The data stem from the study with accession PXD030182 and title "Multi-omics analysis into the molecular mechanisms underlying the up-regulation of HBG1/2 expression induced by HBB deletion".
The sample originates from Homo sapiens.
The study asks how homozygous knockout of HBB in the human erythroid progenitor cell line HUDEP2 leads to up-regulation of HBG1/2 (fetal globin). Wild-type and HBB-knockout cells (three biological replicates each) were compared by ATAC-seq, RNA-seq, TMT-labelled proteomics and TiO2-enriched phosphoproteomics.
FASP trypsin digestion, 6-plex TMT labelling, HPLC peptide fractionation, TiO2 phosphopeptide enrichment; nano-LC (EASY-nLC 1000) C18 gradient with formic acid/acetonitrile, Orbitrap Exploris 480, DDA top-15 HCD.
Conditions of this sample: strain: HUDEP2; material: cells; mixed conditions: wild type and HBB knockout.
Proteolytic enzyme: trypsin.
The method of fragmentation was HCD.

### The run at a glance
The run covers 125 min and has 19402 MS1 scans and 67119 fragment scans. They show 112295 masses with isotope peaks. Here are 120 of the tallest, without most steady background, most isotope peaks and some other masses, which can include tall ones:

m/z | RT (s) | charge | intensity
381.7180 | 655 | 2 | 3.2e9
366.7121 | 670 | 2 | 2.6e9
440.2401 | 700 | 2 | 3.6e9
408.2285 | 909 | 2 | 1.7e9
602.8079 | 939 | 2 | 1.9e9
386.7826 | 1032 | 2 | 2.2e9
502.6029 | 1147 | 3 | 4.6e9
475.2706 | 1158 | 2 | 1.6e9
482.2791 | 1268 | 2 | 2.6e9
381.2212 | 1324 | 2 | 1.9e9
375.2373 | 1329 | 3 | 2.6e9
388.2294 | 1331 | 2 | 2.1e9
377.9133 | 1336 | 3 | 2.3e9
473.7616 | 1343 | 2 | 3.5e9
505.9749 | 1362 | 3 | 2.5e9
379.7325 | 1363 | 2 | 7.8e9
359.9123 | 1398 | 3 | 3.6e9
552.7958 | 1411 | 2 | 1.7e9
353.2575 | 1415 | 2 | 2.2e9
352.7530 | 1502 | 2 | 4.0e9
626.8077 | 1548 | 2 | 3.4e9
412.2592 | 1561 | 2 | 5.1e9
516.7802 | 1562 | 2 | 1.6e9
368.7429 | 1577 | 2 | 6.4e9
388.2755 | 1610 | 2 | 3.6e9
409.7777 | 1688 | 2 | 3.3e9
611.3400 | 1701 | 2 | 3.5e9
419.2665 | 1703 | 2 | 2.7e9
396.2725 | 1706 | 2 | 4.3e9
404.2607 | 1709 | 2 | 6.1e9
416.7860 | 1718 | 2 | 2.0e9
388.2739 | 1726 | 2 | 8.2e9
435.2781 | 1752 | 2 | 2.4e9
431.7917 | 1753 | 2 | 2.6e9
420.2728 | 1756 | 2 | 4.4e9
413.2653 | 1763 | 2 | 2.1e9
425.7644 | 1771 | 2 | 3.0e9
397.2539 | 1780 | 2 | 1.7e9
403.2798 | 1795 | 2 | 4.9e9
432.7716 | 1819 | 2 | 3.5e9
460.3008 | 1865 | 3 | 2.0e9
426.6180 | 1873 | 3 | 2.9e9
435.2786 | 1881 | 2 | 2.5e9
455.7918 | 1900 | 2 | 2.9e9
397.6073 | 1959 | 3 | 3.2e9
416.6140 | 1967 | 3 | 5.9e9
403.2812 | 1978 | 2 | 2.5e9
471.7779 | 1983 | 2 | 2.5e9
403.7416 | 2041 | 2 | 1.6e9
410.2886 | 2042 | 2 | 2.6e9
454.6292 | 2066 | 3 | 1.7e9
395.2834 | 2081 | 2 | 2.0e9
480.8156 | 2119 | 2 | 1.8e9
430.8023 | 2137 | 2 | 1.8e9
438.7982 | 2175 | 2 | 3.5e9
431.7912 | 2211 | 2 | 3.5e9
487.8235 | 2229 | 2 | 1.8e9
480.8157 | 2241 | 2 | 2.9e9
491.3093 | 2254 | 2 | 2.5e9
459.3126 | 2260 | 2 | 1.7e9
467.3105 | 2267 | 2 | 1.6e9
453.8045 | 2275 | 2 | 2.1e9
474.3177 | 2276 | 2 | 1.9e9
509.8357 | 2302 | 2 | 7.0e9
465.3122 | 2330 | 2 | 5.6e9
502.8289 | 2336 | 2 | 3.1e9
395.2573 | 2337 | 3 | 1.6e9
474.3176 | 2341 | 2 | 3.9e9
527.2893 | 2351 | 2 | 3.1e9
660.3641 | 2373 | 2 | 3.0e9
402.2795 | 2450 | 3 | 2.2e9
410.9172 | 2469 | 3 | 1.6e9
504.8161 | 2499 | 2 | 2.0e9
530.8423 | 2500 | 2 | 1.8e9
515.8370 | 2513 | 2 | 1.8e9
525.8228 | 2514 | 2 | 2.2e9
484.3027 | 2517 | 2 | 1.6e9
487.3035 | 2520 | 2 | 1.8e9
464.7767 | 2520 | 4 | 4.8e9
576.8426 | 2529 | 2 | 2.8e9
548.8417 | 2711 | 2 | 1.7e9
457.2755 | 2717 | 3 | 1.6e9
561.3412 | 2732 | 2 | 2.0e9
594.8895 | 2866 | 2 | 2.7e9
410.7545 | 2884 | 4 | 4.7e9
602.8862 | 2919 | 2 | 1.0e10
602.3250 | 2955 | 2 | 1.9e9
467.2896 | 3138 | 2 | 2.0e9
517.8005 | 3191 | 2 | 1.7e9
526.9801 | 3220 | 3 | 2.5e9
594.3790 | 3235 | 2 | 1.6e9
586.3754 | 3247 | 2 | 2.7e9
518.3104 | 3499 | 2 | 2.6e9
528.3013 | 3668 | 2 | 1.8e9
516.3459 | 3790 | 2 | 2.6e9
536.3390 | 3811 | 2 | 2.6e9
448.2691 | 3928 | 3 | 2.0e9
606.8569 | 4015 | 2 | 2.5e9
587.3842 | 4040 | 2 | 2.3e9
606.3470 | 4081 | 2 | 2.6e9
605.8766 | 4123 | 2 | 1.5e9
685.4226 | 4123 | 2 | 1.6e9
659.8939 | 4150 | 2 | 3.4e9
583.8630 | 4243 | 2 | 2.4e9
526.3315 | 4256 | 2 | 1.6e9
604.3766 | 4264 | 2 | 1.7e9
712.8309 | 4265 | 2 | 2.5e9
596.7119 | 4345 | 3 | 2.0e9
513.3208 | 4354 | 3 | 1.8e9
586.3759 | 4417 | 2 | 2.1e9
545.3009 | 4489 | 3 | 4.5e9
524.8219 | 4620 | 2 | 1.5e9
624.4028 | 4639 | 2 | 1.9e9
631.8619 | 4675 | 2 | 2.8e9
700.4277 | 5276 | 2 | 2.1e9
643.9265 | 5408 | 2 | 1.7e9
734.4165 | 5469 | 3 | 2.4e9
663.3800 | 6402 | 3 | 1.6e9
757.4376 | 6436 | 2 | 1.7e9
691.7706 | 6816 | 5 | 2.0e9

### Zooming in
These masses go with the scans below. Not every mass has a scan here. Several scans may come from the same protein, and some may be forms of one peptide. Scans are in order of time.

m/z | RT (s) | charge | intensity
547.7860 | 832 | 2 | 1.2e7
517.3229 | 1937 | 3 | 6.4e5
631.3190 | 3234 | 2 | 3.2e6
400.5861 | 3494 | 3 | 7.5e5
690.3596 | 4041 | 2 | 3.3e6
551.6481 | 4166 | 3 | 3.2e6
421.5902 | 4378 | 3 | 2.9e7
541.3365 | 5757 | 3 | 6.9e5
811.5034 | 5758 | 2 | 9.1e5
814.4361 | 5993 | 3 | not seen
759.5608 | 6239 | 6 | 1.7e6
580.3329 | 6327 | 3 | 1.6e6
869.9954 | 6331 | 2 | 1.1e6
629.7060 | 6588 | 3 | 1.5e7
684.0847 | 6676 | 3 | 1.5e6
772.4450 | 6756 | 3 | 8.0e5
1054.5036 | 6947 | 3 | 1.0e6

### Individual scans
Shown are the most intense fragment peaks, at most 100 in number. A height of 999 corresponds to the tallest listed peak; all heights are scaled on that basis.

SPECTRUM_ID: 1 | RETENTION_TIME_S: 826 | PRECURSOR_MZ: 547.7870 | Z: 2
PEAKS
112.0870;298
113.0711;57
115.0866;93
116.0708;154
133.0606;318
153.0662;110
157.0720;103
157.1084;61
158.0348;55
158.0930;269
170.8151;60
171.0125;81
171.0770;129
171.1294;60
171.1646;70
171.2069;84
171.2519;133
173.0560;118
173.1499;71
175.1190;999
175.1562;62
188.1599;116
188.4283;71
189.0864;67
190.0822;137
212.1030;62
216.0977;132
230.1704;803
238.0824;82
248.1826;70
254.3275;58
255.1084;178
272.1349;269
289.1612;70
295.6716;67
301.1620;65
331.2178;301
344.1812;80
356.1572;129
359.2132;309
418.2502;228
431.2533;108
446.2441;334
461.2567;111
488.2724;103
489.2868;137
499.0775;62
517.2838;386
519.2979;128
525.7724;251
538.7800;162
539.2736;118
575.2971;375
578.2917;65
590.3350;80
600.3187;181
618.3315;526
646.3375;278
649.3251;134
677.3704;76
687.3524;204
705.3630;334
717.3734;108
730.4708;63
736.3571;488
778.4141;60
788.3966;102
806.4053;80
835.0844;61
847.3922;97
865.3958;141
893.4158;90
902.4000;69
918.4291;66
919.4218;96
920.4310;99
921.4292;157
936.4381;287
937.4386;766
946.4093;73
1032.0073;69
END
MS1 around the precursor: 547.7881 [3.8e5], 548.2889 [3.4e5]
Best match: [TMT6plex]-ESATSTNR 0.99
Source protein: MSL complex subunit 3 (MSL3, Q8N5Y2)
Explained peaks:
112.09	imm. R-NH3
157.11	y1-H2O
158.09	y1-NH3
171.08	internal TS-H2O
175.12	y1
189.09	internal TS
216.10	internal TN
230.17	cleaved tag
272.13	y2-NH3
289.16	y2
331.22	a1
359.21	b1
418.25	a2
446.24	b2
489.29	a3
517.28	b3
538.78	precursor-H2O(2+)
539.27	precursor-NH3(2+)
578.29	y5
590.34	a4
600.32	b4-H2O
618.33	b4
649.33	y6
677.37	a5
687.35	b5-H2O
705.36	b5
736.36	y7
778.41	a6
788.40	b6-H2O
806.41	b6

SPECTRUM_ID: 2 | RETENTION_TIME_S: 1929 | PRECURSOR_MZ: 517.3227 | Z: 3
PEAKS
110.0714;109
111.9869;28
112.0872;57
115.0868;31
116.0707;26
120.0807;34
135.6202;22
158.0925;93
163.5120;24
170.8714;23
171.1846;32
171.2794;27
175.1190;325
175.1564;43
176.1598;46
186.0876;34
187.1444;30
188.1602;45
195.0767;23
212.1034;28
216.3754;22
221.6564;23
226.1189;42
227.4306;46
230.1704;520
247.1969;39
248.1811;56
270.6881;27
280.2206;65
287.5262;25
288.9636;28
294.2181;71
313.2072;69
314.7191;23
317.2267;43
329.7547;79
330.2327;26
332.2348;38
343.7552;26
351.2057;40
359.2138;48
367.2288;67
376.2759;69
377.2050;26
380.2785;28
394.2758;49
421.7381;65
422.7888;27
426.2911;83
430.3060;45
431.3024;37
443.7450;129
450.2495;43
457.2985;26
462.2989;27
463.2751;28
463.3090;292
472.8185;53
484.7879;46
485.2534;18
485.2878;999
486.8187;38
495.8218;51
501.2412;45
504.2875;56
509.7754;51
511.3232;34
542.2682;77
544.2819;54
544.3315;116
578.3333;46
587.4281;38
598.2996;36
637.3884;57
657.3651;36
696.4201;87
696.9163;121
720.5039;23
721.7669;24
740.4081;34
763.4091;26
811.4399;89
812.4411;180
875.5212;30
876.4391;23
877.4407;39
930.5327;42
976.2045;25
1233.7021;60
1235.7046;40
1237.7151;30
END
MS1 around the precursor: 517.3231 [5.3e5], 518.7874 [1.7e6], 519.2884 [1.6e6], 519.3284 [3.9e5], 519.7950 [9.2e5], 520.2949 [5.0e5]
Best match: [TMT6plex]-K[TMT6plex]VTGQN[Deamidated]SK[TMT6plex] 0.85
Source protein: Probable ATP-dependent RNA helicase DDX52 (DDX52, Q9Y2R4)
Explained peaks:
230.17	cleaved tag
294.22	b1(2+)
343.76	b2(2+)
376.28	y1
394.28	b3(2+)
422.79	b4(2+)
463.31	y2
486.82	b5(2+)
511.32	precursor-H2O(3+)
544.33	b6(2+)
578.33	y3
587.43	b1
763.41	y5

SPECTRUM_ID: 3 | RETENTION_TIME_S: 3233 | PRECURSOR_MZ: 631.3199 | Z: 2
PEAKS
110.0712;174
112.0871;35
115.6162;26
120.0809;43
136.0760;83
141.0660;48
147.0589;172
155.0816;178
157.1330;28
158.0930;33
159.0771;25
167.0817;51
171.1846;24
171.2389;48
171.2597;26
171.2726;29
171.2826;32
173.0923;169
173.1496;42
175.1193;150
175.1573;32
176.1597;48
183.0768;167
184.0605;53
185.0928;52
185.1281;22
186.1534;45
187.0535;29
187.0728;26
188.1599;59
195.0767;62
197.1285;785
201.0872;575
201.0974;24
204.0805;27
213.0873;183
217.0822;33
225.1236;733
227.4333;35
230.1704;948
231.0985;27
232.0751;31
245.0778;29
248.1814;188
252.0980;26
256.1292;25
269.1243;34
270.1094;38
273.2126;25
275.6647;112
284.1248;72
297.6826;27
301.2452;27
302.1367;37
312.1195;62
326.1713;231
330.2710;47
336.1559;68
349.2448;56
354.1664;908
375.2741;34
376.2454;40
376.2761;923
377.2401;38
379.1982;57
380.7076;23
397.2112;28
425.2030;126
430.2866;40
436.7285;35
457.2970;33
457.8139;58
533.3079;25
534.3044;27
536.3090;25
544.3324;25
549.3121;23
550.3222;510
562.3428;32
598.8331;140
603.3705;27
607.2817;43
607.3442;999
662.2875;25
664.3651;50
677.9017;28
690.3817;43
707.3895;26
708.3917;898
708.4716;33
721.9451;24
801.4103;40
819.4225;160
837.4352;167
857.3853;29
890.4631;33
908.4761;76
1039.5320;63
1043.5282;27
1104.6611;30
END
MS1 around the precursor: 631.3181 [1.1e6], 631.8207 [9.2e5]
Best match: no peptide assigned

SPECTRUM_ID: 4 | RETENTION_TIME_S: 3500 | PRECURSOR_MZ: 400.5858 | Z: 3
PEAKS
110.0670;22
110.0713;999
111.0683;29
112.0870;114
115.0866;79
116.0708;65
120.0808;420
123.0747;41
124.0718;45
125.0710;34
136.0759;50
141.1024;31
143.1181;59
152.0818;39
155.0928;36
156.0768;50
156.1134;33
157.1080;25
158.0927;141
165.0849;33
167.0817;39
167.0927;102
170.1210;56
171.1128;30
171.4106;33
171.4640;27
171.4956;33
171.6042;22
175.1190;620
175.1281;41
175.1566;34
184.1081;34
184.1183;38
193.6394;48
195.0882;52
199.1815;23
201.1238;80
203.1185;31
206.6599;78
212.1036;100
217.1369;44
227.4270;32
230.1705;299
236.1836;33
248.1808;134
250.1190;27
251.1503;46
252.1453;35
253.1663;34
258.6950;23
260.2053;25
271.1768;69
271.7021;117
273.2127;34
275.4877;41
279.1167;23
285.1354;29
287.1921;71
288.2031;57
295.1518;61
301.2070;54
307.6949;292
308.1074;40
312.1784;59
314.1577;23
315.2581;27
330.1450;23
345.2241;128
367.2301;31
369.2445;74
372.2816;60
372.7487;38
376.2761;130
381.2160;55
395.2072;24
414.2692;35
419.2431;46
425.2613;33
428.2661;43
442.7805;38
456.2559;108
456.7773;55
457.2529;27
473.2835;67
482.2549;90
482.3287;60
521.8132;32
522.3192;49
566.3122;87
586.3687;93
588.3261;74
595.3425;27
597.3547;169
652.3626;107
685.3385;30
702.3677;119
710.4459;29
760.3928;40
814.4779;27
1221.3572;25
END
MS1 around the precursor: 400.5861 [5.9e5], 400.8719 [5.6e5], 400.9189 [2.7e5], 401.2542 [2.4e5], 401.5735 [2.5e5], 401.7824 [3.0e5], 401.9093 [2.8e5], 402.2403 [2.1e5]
Best match: [TMT6plex]-RLDLQGIR 0.99
Source protein: Tetratricopeptide repeat protein 17 (TTC17, Q96AE7)
Explained peaks:
112.09	imm. R-NH3
157.11	y1-H2O
158.09	y1-NH3
175.12	y1
193.64	b1(2+)
230.17	cleaved tag
271.18	y2-NH3
288.20	y2
307.69	b3(2+)
345.22	y3
428.27	b5(2+)
456.26	y4-NH3
456.78	b6(2+)
473.28	y4
482.33	b2-NH3
586.37	y5
597.35	b3-NH3
710.45	b4-NH3
814.48	y7

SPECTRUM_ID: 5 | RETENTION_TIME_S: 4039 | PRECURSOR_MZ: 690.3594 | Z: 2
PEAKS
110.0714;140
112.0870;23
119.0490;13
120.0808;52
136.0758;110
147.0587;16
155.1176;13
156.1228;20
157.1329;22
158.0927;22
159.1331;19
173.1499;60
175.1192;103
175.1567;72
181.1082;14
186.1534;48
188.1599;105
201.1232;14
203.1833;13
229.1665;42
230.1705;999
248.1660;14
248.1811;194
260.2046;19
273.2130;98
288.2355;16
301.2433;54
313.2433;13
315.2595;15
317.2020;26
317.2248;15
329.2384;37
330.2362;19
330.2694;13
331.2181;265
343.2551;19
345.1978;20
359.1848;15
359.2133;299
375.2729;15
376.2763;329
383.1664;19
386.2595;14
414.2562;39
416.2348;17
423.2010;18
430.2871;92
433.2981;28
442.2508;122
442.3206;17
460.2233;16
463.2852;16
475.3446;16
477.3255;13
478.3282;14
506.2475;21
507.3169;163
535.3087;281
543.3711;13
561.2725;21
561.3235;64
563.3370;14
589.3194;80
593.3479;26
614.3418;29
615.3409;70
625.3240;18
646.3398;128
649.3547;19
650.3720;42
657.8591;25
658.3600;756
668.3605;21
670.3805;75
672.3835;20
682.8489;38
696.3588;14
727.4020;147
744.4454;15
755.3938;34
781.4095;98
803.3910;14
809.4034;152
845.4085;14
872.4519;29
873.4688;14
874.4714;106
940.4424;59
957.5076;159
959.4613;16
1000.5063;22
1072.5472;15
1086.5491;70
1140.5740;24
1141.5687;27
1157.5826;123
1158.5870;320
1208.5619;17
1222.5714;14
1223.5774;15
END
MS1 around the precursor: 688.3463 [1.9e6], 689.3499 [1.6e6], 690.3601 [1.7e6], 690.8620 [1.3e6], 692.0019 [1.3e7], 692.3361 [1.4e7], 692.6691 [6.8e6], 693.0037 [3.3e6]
Best match: [TMT6plex]-EM[Oxidation]FGYMK[TMT6plex] 0.99
Source protein: NADH dehydrogenase [ubiquinone] 1 subunit C2 (NDUFC2, O95298) (or a close relative)
Explained peaks:
120.08	imm. F
136.08	imm. Y
230.17	cleaved tag
331.22	a1
359.21	b1
376.28	y1
442.25	b2-CH4SO
506.25	b2
507.32	y2
589.32	b3-CH4SO
625.32	a3
646.34	b4-CH4SO
658.36	precursor-CH4SO(2+)
670.38	y3
727.40	y4
809.40	b5-CH4SO
874.47	y5
940.44	b6-CH4SO
957.51	y6-CH4SO

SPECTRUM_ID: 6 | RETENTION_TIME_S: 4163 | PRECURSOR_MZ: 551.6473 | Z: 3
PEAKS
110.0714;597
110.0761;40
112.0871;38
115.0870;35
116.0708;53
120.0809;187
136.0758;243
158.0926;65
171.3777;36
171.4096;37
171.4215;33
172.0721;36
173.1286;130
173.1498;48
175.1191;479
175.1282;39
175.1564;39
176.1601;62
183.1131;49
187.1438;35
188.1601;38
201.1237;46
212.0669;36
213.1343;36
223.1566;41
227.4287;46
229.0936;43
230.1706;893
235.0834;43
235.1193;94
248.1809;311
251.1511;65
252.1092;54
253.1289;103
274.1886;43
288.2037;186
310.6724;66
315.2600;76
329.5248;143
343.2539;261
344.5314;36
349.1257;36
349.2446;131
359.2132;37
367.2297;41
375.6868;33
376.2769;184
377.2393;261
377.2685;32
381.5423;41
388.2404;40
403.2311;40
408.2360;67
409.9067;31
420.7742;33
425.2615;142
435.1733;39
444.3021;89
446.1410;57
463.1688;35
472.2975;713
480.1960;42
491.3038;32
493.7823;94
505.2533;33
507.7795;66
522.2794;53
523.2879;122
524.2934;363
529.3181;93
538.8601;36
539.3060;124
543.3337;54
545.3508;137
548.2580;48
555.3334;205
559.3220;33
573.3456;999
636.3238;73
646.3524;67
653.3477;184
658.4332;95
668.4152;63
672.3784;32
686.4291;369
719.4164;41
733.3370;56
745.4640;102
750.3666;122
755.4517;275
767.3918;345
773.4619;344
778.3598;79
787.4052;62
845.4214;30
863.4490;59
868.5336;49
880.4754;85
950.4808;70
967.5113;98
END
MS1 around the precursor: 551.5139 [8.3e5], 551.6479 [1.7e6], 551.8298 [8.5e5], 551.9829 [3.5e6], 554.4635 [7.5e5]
Best match: [TMT6plex]-LETLSLNNNHLR 0.99
Source protein: Leucine-rich repeat-containing protein 57 (LRRC57, Q8N9N7)
Explained peaks:
110.07	imm. H
112.09	imm. R-NH3
158.09	y1-NH3
173.13	internal LS-CO
175.12	y1
183.11	internal LS-H2O
201.12	internal LS
213.13	y3(2+)
223.16	internal HL-CO
229.09	internal NN
230.17	cleaved tag
251.15	internal HL
252.11	internal NH
288.20	y2
315.26	a1
343.25	b1
375.69	y6-NH3(2+)
408.24	y3-NH3
425.26	y3
444.30	a2
472.30	b2
480.20	internal NNNH
522.28	y4-NH3
539.31	y4
545.35	a3
555.33	b3-H2O
573.35	b3
636.32	y5-NH3
653.35	y5
658.43	a4
668.42	b4-H2O
686.43	b4
745.46	a5
750.37	y6-NH3
755.45	b5-H2O
767.39	y6
773.46	b5
863.45	y7-NH3
868.53	b6-H2O
880.48	y7
950.48	y8-NH3
967.51	y8

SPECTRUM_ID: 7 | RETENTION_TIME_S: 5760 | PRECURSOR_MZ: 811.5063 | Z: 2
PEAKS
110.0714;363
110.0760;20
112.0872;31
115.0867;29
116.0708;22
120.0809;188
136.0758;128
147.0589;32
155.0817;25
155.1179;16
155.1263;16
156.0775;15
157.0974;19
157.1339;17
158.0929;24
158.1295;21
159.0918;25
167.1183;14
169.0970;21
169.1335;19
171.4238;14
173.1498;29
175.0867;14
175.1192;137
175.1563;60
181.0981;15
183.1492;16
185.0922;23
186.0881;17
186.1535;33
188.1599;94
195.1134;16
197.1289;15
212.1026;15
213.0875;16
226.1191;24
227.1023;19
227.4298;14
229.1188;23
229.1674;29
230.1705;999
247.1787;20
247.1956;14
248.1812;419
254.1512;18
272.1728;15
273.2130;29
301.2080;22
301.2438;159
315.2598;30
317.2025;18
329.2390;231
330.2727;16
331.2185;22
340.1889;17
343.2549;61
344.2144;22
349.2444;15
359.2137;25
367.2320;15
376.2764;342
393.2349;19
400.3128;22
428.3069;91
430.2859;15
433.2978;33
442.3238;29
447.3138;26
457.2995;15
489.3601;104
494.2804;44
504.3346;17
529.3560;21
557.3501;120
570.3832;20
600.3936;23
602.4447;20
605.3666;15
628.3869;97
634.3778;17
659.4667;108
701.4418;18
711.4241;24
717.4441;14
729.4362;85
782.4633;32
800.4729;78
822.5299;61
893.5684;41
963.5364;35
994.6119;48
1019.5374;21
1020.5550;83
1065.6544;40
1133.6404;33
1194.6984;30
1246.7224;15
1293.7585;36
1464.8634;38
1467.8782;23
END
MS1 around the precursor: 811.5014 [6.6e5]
Best match: [TMT6plex]-VVEATAYGLIK[TMT6plex] 0.90
Source protein: Mast/stem cell growth factor receptor Kit (KIT, P10721)
Explained peaks:
136.08	imm. Y
230.17	cleaved tag
301.24	a1
329.24	b1
376.28	y1
400.31	a2
428.31	b2
489.36	y2
529.36	a3
557.35	b3
600.39	a4
602.44	y3
628.39	b4
659.47	y4
701.44	a5
711.42	b5-H2O
729.44	b5
782.46	b6-H2O
800.47	b6
822.53	y5
893.57	y6
963.54	b7
994.61	y7
1020.56	b8
1065.65	y8
1133.64	b9
1194.70	y9
1246.72	b10
1293.76	y10

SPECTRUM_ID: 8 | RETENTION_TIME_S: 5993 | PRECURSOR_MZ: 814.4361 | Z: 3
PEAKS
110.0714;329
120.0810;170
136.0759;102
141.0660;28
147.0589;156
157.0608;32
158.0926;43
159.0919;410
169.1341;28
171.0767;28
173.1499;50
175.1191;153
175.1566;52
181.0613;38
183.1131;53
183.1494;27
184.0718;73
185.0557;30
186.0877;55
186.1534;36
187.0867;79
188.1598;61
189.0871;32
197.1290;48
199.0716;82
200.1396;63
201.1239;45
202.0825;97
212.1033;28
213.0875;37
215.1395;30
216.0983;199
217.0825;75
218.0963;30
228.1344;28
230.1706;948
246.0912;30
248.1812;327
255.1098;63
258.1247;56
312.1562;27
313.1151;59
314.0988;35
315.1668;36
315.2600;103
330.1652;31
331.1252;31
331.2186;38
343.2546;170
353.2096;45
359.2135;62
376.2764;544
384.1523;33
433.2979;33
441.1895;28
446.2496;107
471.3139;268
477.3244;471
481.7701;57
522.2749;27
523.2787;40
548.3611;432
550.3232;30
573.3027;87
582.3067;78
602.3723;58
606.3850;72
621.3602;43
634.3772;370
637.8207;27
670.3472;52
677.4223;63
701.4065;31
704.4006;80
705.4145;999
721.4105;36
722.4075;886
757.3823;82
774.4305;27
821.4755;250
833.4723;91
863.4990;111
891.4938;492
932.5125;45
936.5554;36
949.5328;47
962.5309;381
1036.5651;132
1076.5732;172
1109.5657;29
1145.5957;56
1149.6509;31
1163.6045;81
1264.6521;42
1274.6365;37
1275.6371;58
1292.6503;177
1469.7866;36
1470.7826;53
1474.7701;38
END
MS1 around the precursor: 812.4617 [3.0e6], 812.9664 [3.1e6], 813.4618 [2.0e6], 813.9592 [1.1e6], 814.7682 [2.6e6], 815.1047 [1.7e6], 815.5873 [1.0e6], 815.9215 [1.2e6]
Best match: [+229.1629]-IQYAWANSEISQVC[+71.0371]ATK[+229.1629] 0.90
Source protein: Fidgetin-like protein 1 (FIGNL1, Q6PIW4)
Explained peaks:
136.08	imm. Y
158.09	internal AN-CO
159.09	imm. W
183.11	internal IS-H2O
184.07	internal NS-H2O
186.09	internal AN
189.09	internal SE-CO
199.07	internal SE-H2O
200.14	internal QV-CO
201.12	internal IS
202.08	internal NS
216.10	internal SQ
217.08	internal SE
218.10	internal C[+71.0371]A-CO
228.13	internal QV
230.17	cleaved tag
246.09	internal C[+71.0371]A
258.12	internal AW
312.16	internal SEI-H2O
313.12	internal NSE-H2O
315.17	internal SQV
315.26	a1
330.17	internal SEI
331.13	internal NSE
343.25	b1
376.28	y1
471.31	b2
477.32	y2
548.36	y3
606.39	a3
634.38	b3
677.42	a4
704.40	y4-H2O
705.41	b4
722.41	y4
821.48	y5
863.50	a5
891.49	b5
932.51	y6-NH3
949.53	y6
962.53	b6
1036.57	y7
1076.57	b7
1145.60	b8-H2O
1149.65	y8
1163.60	b8
1264.65	a9
1274.64	b9-H2O
1275.64	b9-H2O iso1
1292.65	b9

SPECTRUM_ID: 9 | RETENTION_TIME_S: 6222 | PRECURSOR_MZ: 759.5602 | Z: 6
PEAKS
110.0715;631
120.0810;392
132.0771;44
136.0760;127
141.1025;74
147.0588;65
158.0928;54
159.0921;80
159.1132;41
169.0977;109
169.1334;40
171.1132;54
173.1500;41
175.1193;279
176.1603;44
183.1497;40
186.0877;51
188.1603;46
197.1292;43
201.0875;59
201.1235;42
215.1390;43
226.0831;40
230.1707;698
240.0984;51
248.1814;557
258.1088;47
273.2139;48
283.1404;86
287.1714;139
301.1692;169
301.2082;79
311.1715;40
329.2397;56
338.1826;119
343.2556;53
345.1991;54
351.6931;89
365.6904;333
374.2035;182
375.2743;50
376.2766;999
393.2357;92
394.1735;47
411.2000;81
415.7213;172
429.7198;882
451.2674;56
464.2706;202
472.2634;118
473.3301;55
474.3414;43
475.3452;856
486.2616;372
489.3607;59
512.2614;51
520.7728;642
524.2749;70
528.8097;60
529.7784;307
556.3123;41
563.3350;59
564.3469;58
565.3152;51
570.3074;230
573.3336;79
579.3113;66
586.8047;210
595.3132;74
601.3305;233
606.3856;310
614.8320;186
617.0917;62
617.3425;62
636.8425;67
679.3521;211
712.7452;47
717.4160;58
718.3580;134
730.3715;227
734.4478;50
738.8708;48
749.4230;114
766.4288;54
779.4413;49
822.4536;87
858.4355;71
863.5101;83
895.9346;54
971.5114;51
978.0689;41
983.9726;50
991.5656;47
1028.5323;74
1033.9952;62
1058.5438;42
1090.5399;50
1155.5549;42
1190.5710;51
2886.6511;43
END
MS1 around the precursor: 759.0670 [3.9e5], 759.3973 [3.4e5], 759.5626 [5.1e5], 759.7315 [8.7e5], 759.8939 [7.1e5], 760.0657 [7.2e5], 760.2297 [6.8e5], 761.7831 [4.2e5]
Best match: unidentified

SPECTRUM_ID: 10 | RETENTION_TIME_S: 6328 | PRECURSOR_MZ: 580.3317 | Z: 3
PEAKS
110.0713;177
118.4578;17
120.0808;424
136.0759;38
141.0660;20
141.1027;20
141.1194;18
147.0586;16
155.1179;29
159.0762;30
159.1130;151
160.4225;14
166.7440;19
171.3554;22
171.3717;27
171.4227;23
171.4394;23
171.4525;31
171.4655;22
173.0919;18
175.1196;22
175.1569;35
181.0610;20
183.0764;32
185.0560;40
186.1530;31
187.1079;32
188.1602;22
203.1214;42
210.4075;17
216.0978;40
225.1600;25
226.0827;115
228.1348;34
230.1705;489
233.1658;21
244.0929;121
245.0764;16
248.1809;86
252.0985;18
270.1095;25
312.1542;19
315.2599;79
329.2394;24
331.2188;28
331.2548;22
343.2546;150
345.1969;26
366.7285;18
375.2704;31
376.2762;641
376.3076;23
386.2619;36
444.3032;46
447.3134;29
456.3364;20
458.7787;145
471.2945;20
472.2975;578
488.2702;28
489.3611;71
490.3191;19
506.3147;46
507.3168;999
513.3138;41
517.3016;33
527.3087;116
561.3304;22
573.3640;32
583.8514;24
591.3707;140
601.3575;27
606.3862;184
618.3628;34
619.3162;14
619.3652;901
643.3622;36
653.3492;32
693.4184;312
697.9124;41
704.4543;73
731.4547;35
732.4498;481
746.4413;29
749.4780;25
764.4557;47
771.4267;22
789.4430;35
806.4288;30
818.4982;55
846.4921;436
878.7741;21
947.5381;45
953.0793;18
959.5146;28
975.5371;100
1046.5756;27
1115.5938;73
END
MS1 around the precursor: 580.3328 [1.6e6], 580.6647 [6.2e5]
Best match: [TMT6plex]-IEFLNEASVMK[TMT6plex] 0.99
Source protein: Insulin receptor (INSR, P06213) (or a close relative)
Explained peaks:
120.08	imm. F
141.07	internal AS-H2O
159.08	internal AS
159.11	internal SV-CO
187.11	internal SV
216.10	internal NE-CO
226.08	internal NE-H2O
228.13	internal LN
230.17	cleaved tag
244.09	internal NE
315.26	a1
343.25	b1
376.28	y1
444.30	a2
472.30	b2
507.32	y2
591.37	a3
601.36	b3-H2O
606.39	y3
619.37	b3
693.42	y4
704.45	a4
732.45	b4
746.44	y5-H2O
764.46	y5
818.50	a5
846.49	b5
947.54	a6
975.54	b6
1046.58	b7
1115.59	b8-H2O

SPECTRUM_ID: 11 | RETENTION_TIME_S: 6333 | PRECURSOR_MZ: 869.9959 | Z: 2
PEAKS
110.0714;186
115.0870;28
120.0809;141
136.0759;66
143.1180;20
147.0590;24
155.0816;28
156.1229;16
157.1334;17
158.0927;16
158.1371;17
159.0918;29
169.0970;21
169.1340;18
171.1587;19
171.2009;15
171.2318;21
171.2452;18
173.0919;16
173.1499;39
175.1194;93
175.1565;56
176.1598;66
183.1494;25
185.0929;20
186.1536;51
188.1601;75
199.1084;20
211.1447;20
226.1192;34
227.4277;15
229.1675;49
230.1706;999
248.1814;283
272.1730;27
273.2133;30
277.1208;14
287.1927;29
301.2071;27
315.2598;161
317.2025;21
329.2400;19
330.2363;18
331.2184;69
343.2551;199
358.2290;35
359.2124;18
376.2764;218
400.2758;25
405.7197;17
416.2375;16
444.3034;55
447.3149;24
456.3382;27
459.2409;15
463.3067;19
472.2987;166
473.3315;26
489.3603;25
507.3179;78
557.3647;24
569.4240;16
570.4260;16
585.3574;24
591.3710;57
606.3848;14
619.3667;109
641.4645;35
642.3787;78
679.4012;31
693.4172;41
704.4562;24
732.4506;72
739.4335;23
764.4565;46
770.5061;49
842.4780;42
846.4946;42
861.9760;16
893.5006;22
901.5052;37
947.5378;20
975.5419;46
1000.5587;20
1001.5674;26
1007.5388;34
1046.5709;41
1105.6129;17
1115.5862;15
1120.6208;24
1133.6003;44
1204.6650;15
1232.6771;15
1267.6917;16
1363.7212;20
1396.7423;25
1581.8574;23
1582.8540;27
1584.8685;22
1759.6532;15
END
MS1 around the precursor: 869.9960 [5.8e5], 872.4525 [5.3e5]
The same neutral mass as scan 10, at another charge and at about the same time. Shared peaks include scan 10's b5, b6, b7, y1, y2, y3, y4 and y5.
Best match: [TMT6plex]-IEFLNEASVMK[TMT6plex] 0.99
Source protein: Insulin receptor (INSR, P06213) (or a close relative)
Explained peaks:
120.08	imm. F
230.17	cleaved tag
315.26	a1
343.26	b1
376.28	y1
444.30	a2
472.30	b2
507.32	y2
591.37	a3
606.38	y3
619.37	b3
693.42	y4
704.46	a4
732.45	b4
764.46	y5
846.49	b5
893.50	y6
947.54	a6
975.54	b6
1007.54	y7
1046.57	b7
1105.61	a8
1115.59	b8-H2O
1120.62	y8
1133.60	b8
1232.68	b9
1267.69	y9
1363.72	b10
1396.74	y10

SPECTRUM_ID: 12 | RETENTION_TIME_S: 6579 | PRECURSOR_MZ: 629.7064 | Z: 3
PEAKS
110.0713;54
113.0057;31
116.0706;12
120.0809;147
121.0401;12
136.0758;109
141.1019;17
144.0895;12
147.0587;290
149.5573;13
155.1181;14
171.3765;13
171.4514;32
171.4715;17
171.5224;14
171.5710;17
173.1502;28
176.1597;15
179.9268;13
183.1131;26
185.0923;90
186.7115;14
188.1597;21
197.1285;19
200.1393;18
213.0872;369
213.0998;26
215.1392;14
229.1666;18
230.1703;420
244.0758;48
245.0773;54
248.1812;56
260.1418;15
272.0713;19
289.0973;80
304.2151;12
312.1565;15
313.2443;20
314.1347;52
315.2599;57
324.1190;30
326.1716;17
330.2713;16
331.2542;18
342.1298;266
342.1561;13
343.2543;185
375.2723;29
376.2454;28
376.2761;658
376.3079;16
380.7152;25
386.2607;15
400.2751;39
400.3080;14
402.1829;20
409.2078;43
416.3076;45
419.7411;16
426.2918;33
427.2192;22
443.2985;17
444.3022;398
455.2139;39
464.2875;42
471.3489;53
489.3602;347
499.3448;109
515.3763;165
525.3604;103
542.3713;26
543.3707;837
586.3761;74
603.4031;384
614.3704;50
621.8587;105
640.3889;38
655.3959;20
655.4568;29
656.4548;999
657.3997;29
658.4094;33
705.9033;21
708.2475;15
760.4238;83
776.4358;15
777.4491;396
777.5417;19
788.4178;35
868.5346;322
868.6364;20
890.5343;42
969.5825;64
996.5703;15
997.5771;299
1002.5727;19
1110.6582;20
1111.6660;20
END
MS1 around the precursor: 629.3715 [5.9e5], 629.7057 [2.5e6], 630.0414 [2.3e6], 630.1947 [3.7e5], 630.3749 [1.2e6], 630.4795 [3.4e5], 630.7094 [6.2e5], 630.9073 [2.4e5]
Best match: [+229.1629]-LTVLPDEIC[+71.0371]NLK[+229.1629] 0.90
Source protein: Leucine-rich repeat-containing protein 57 (LRRC57, Q8N9N7)
Explained peaks:
185.09	internal PD-CO
213.09	internal PD
230.17	cleaved tag
245.08	internal DE
289.10	internal C[+71.0371]N
315.26	a1
324.12	internal PDE-H2O
326.17	internal LPD
342.13	internal PDE
343.25	b1
376.28	y1
380.72	y4-NH3(2+)
402.18	internal IC[+71.0371]N
416.31	a2
426.29	b2-H2O
444.30	b2
455.21	internal LPDE
471.35	y2-H2O
489.36	y2
515.38	a3
525.36	b3-H2O
543.37	b3
586.38	y3-NH3
603.40	y3
656.45	b4
760.42	y4-NH3
777.45	y4
868.53	b6
890.53	y5
969.58	a7
997.58	b7
1110.66	b8
1111.67	b8 iso1

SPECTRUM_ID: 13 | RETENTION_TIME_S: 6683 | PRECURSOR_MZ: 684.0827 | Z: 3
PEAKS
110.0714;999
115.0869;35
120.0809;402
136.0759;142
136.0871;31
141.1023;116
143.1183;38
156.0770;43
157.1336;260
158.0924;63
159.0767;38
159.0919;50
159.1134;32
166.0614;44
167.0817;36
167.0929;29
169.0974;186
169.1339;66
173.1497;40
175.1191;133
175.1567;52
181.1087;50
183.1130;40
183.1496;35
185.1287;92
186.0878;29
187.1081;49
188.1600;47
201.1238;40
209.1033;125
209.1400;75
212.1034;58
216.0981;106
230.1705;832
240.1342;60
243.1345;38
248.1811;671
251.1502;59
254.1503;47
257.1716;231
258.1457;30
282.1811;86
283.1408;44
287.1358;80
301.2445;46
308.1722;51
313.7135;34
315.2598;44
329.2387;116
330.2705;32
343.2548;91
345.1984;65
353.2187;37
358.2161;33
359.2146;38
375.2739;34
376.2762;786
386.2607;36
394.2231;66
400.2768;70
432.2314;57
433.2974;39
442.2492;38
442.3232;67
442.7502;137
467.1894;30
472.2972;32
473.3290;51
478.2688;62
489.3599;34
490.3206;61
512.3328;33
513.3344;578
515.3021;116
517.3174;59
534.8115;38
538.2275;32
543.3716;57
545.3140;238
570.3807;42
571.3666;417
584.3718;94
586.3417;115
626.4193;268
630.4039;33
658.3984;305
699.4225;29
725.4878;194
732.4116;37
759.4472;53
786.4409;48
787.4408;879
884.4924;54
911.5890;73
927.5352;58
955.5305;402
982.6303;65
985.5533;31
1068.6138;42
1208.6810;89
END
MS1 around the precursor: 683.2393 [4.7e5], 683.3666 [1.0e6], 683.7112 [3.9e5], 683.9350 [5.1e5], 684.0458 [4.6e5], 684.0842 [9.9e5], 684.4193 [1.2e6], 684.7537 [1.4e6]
Best match: [TMT6plex]-DSLLEPALASVVIHK[TMT6plex] 0.99
Source protein: Fidgetin-like protein 1 (FIGNL1, Q6PIW4)
Explained peaks:
110.07	imm. H
141.10	internal PA-CO
157.13	internal AL-CO
159.08	internal AS
159.11	internal SV-CO
169.10	internal PA
183.11	internal SL-H2O
185.13	internal AL
187.11	internal SV
201.12	internal SL
230.17	cleaved tag
240.13	internal ASV-H2O
243.13	internal LE
251.15	internal IH
257.17	y2(2+)
258.15	internal ASV
282.18	internal PAL
313.71	y3(2+)
345.20	b1
353.22	internal PALA
376.28	y1
432.23	b2
513.33	y2
517.32	a3
545.31	b3
626.42	y3
630.40	a4
658.40	b4
725.49	y4
759.45	a5
787.44	b5
884.49	b6
911.59	y6
927.54	a7
955.53	b7
982.63	y7
1068.61	b8
1208.68	b10-H2O

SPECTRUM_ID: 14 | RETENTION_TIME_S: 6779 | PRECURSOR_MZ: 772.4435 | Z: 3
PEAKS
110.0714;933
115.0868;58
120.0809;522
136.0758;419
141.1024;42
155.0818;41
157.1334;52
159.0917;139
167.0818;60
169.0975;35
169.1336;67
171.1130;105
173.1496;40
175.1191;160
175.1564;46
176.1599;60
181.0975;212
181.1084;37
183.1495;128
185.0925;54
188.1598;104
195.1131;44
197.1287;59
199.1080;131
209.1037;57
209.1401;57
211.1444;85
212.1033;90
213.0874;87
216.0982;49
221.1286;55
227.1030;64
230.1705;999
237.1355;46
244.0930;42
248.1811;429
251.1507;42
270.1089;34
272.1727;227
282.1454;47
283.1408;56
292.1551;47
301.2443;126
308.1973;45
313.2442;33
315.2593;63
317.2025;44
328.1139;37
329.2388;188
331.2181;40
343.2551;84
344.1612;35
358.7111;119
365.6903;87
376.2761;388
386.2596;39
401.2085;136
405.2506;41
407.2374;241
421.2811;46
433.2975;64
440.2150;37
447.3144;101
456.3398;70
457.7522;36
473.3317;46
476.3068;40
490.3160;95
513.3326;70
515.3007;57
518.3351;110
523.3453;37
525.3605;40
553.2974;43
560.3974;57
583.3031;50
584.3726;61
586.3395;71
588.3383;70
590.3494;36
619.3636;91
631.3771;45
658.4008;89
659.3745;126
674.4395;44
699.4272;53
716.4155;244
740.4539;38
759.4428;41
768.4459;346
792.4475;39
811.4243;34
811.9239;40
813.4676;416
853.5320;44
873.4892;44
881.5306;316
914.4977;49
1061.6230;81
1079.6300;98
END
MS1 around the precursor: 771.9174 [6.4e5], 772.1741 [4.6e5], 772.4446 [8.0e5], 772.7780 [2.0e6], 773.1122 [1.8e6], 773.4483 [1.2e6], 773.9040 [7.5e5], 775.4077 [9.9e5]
Best match: [TMT6plex]-VPVGGELPTYFLPPENK[TMT6plex] 0.99
Source protein: Tetratricopeptide repeat protein 17 (TTC17, Q96AE7)
Explained peaks:
120.08	imm. F
136.08	imm. Y
230.17	cleaved tag
244.09	internal GGE
301.24	a1
308.20	internal LPP
329.24	b1
358.71	y4(2+)
376.28	y1
407.24	y5(2+)
440.22	internal PVGGE
490.32	y2
525.36	b3
553.30	internal PVGGEL
619.36	y3
716.42	y4
740.45	a6
768.45	b6
813.47	y5
853.53	a7
881.53	b7
1061.62	b9-H2O
1079.63	b9

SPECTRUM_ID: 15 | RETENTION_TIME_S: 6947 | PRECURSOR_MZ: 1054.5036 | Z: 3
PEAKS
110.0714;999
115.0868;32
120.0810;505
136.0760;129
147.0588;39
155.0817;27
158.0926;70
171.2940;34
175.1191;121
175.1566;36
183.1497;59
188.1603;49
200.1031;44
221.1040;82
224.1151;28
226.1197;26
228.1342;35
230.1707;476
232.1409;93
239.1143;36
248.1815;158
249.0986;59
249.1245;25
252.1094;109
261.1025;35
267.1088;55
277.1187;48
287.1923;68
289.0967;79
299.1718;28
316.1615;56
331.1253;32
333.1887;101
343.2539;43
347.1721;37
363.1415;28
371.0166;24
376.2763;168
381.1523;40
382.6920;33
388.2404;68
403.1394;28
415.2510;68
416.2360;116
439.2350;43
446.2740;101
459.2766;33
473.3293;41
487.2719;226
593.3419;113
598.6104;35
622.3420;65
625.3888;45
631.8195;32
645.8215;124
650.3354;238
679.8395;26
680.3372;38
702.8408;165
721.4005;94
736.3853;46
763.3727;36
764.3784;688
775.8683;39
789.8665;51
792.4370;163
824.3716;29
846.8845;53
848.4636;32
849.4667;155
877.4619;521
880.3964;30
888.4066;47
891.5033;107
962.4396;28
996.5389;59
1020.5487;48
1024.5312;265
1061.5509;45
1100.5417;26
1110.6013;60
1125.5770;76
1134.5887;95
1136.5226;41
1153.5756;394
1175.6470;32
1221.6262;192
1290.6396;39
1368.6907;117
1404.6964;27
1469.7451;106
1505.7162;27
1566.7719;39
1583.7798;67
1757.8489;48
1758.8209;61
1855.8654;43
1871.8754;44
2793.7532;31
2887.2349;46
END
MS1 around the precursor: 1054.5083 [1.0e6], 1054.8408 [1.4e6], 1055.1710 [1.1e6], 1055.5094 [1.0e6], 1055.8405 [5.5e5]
Best match: [+229.1629]-GEAYNLFEHNC[+71.0371]NTFSNEVAQFLTGR 0.90
Source protein: Desumoylating isopeptidase 1 (DESI1, Q6ICB0)
Explained peaks:
110.07	imm. H
120.08	imm. F
136.08	imm. Y
158.09	y1-NH3
175.12	y1
200.10	internal AQ
224.12	internal HN-CO
228.13	internal NL
230.17	cleaved tag
232.14	y2
239.11	internal EH-CO
249.10	internal EH-H2O
249.12	internal TF
252.11	internal HN
261.10	internal NC[+71.0371]-CO
267.11	internal EH
277.12	internal FE
287.19	b1
289.10	internal NC[+71.0371]
299.17	internal VAQ
316.16	y3-NH3
331.13	internal SNE
333.19	y3
347.17	internal AQF
363.14	internal EHN-H2O
381.15	internal EHN
388.24	a2
403.14	internal NC[+71.0371]N
416.24	b2
446.27	y4
459.28	a3
487.27	b3
593.34	y5
622.34	a4
645.82	b9(2+)
650.34	b4
702.84	b10(2+)
721.40	y6
736.39	a5
764.38	b5
789.87	b11(2+)
792.44	y7
846.88	b12(2+)
849.47	a6
877.46	b6
888.41	b13-H2O(2+)
891.50	y8
962.44	b14-NH3(2+)
996.54	a7
1020.55	y9
1024.53	b7
1125.58	a8
1134.59	y10
1153.58	b8
1221.63	y11
1290.64	b9
1368.69	y12
1469.75	y13
1583.78	y14
1871.88	y16

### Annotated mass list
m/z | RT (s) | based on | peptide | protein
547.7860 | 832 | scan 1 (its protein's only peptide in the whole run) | [TMT6plex]-ESATSTNR | MSL3 (rests on one peptide)
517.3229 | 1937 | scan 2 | [TMT6plex]-K[TMT6plex]VTGQN[Deamidated]SK[TMT6plex] | DDX52
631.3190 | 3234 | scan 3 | unknown | -
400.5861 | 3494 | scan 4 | [TMT6plex]-RLDLQGIR | TTC17
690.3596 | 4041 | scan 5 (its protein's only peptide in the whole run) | [TMT6plex]-EM[Oxidation]FGYMK[TMT6plex] | NDUFC2 (or a close relative) (rests on one peptide)
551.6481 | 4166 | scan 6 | [TMT6plex]-LETLSLNNNHLR | LRRC57
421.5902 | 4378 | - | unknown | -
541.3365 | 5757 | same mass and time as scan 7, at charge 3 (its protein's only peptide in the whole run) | [TMT6plex]-VVEATAYGLIK[TMT6plex] | KIT (rests on one peptide)
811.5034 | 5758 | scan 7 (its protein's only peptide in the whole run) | [TMT6plex]-VVEATAYGLIK[TMT6plex] | KIT (rests on one peptide)
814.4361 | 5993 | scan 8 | [+229.1629]-IQYAWANSEISQVC[+71.0371]ATK[+229.1629] | FIGNL1
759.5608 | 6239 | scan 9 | unknown | -
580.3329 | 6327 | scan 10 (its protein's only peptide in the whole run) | [TMT6plex]-IEFLNEASVMK[TMT6plex] | INSR (or a close relative) (rests on one peptide)
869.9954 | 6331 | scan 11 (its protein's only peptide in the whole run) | [TMT6plex]-IEFLNEASVMK[TMT6plex] | INSR (or a close relative) (rests on one peptide)
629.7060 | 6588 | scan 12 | [+229.1629]-LTVLPDEIC[+71.0371]NLK[+229.1629] | LRRC57
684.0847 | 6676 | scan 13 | [TMT6plex]-DSLLEPALASVVIHK[TMT6plex] | FIGNL1
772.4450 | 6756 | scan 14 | [TMT6plex]-VPVGGELPTYFLPPENK[TMT6plex] | TTC17
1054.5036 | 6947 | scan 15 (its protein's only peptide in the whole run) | [+229.1629]-GEAYNLFEHNC[+71.0371]NTFSNEVAQFLTGR | DESI1 (rests on one peptide)

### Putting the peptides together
- Scans 4 and 14: 2 peptides of Tetratricopeptide repeat protein 17 (TTC17, Q96AE7). These scans cover residues 513-529 and 801-808 of its 1141 residues.
- Scans 6 and 12: 2 peptides of Leucine-rich repeat-containing protein 57 (LRRC57, Q8N9N7). These scans cover residues 74-85 and 87-98 of its 239 residues.
- Scans 8 and 13: 2 peptides of Fidgetin-like protein 1 (FIGNL1, Q6PIW4). These scans cover residues 41-57 and 127-141 of its 674 residues.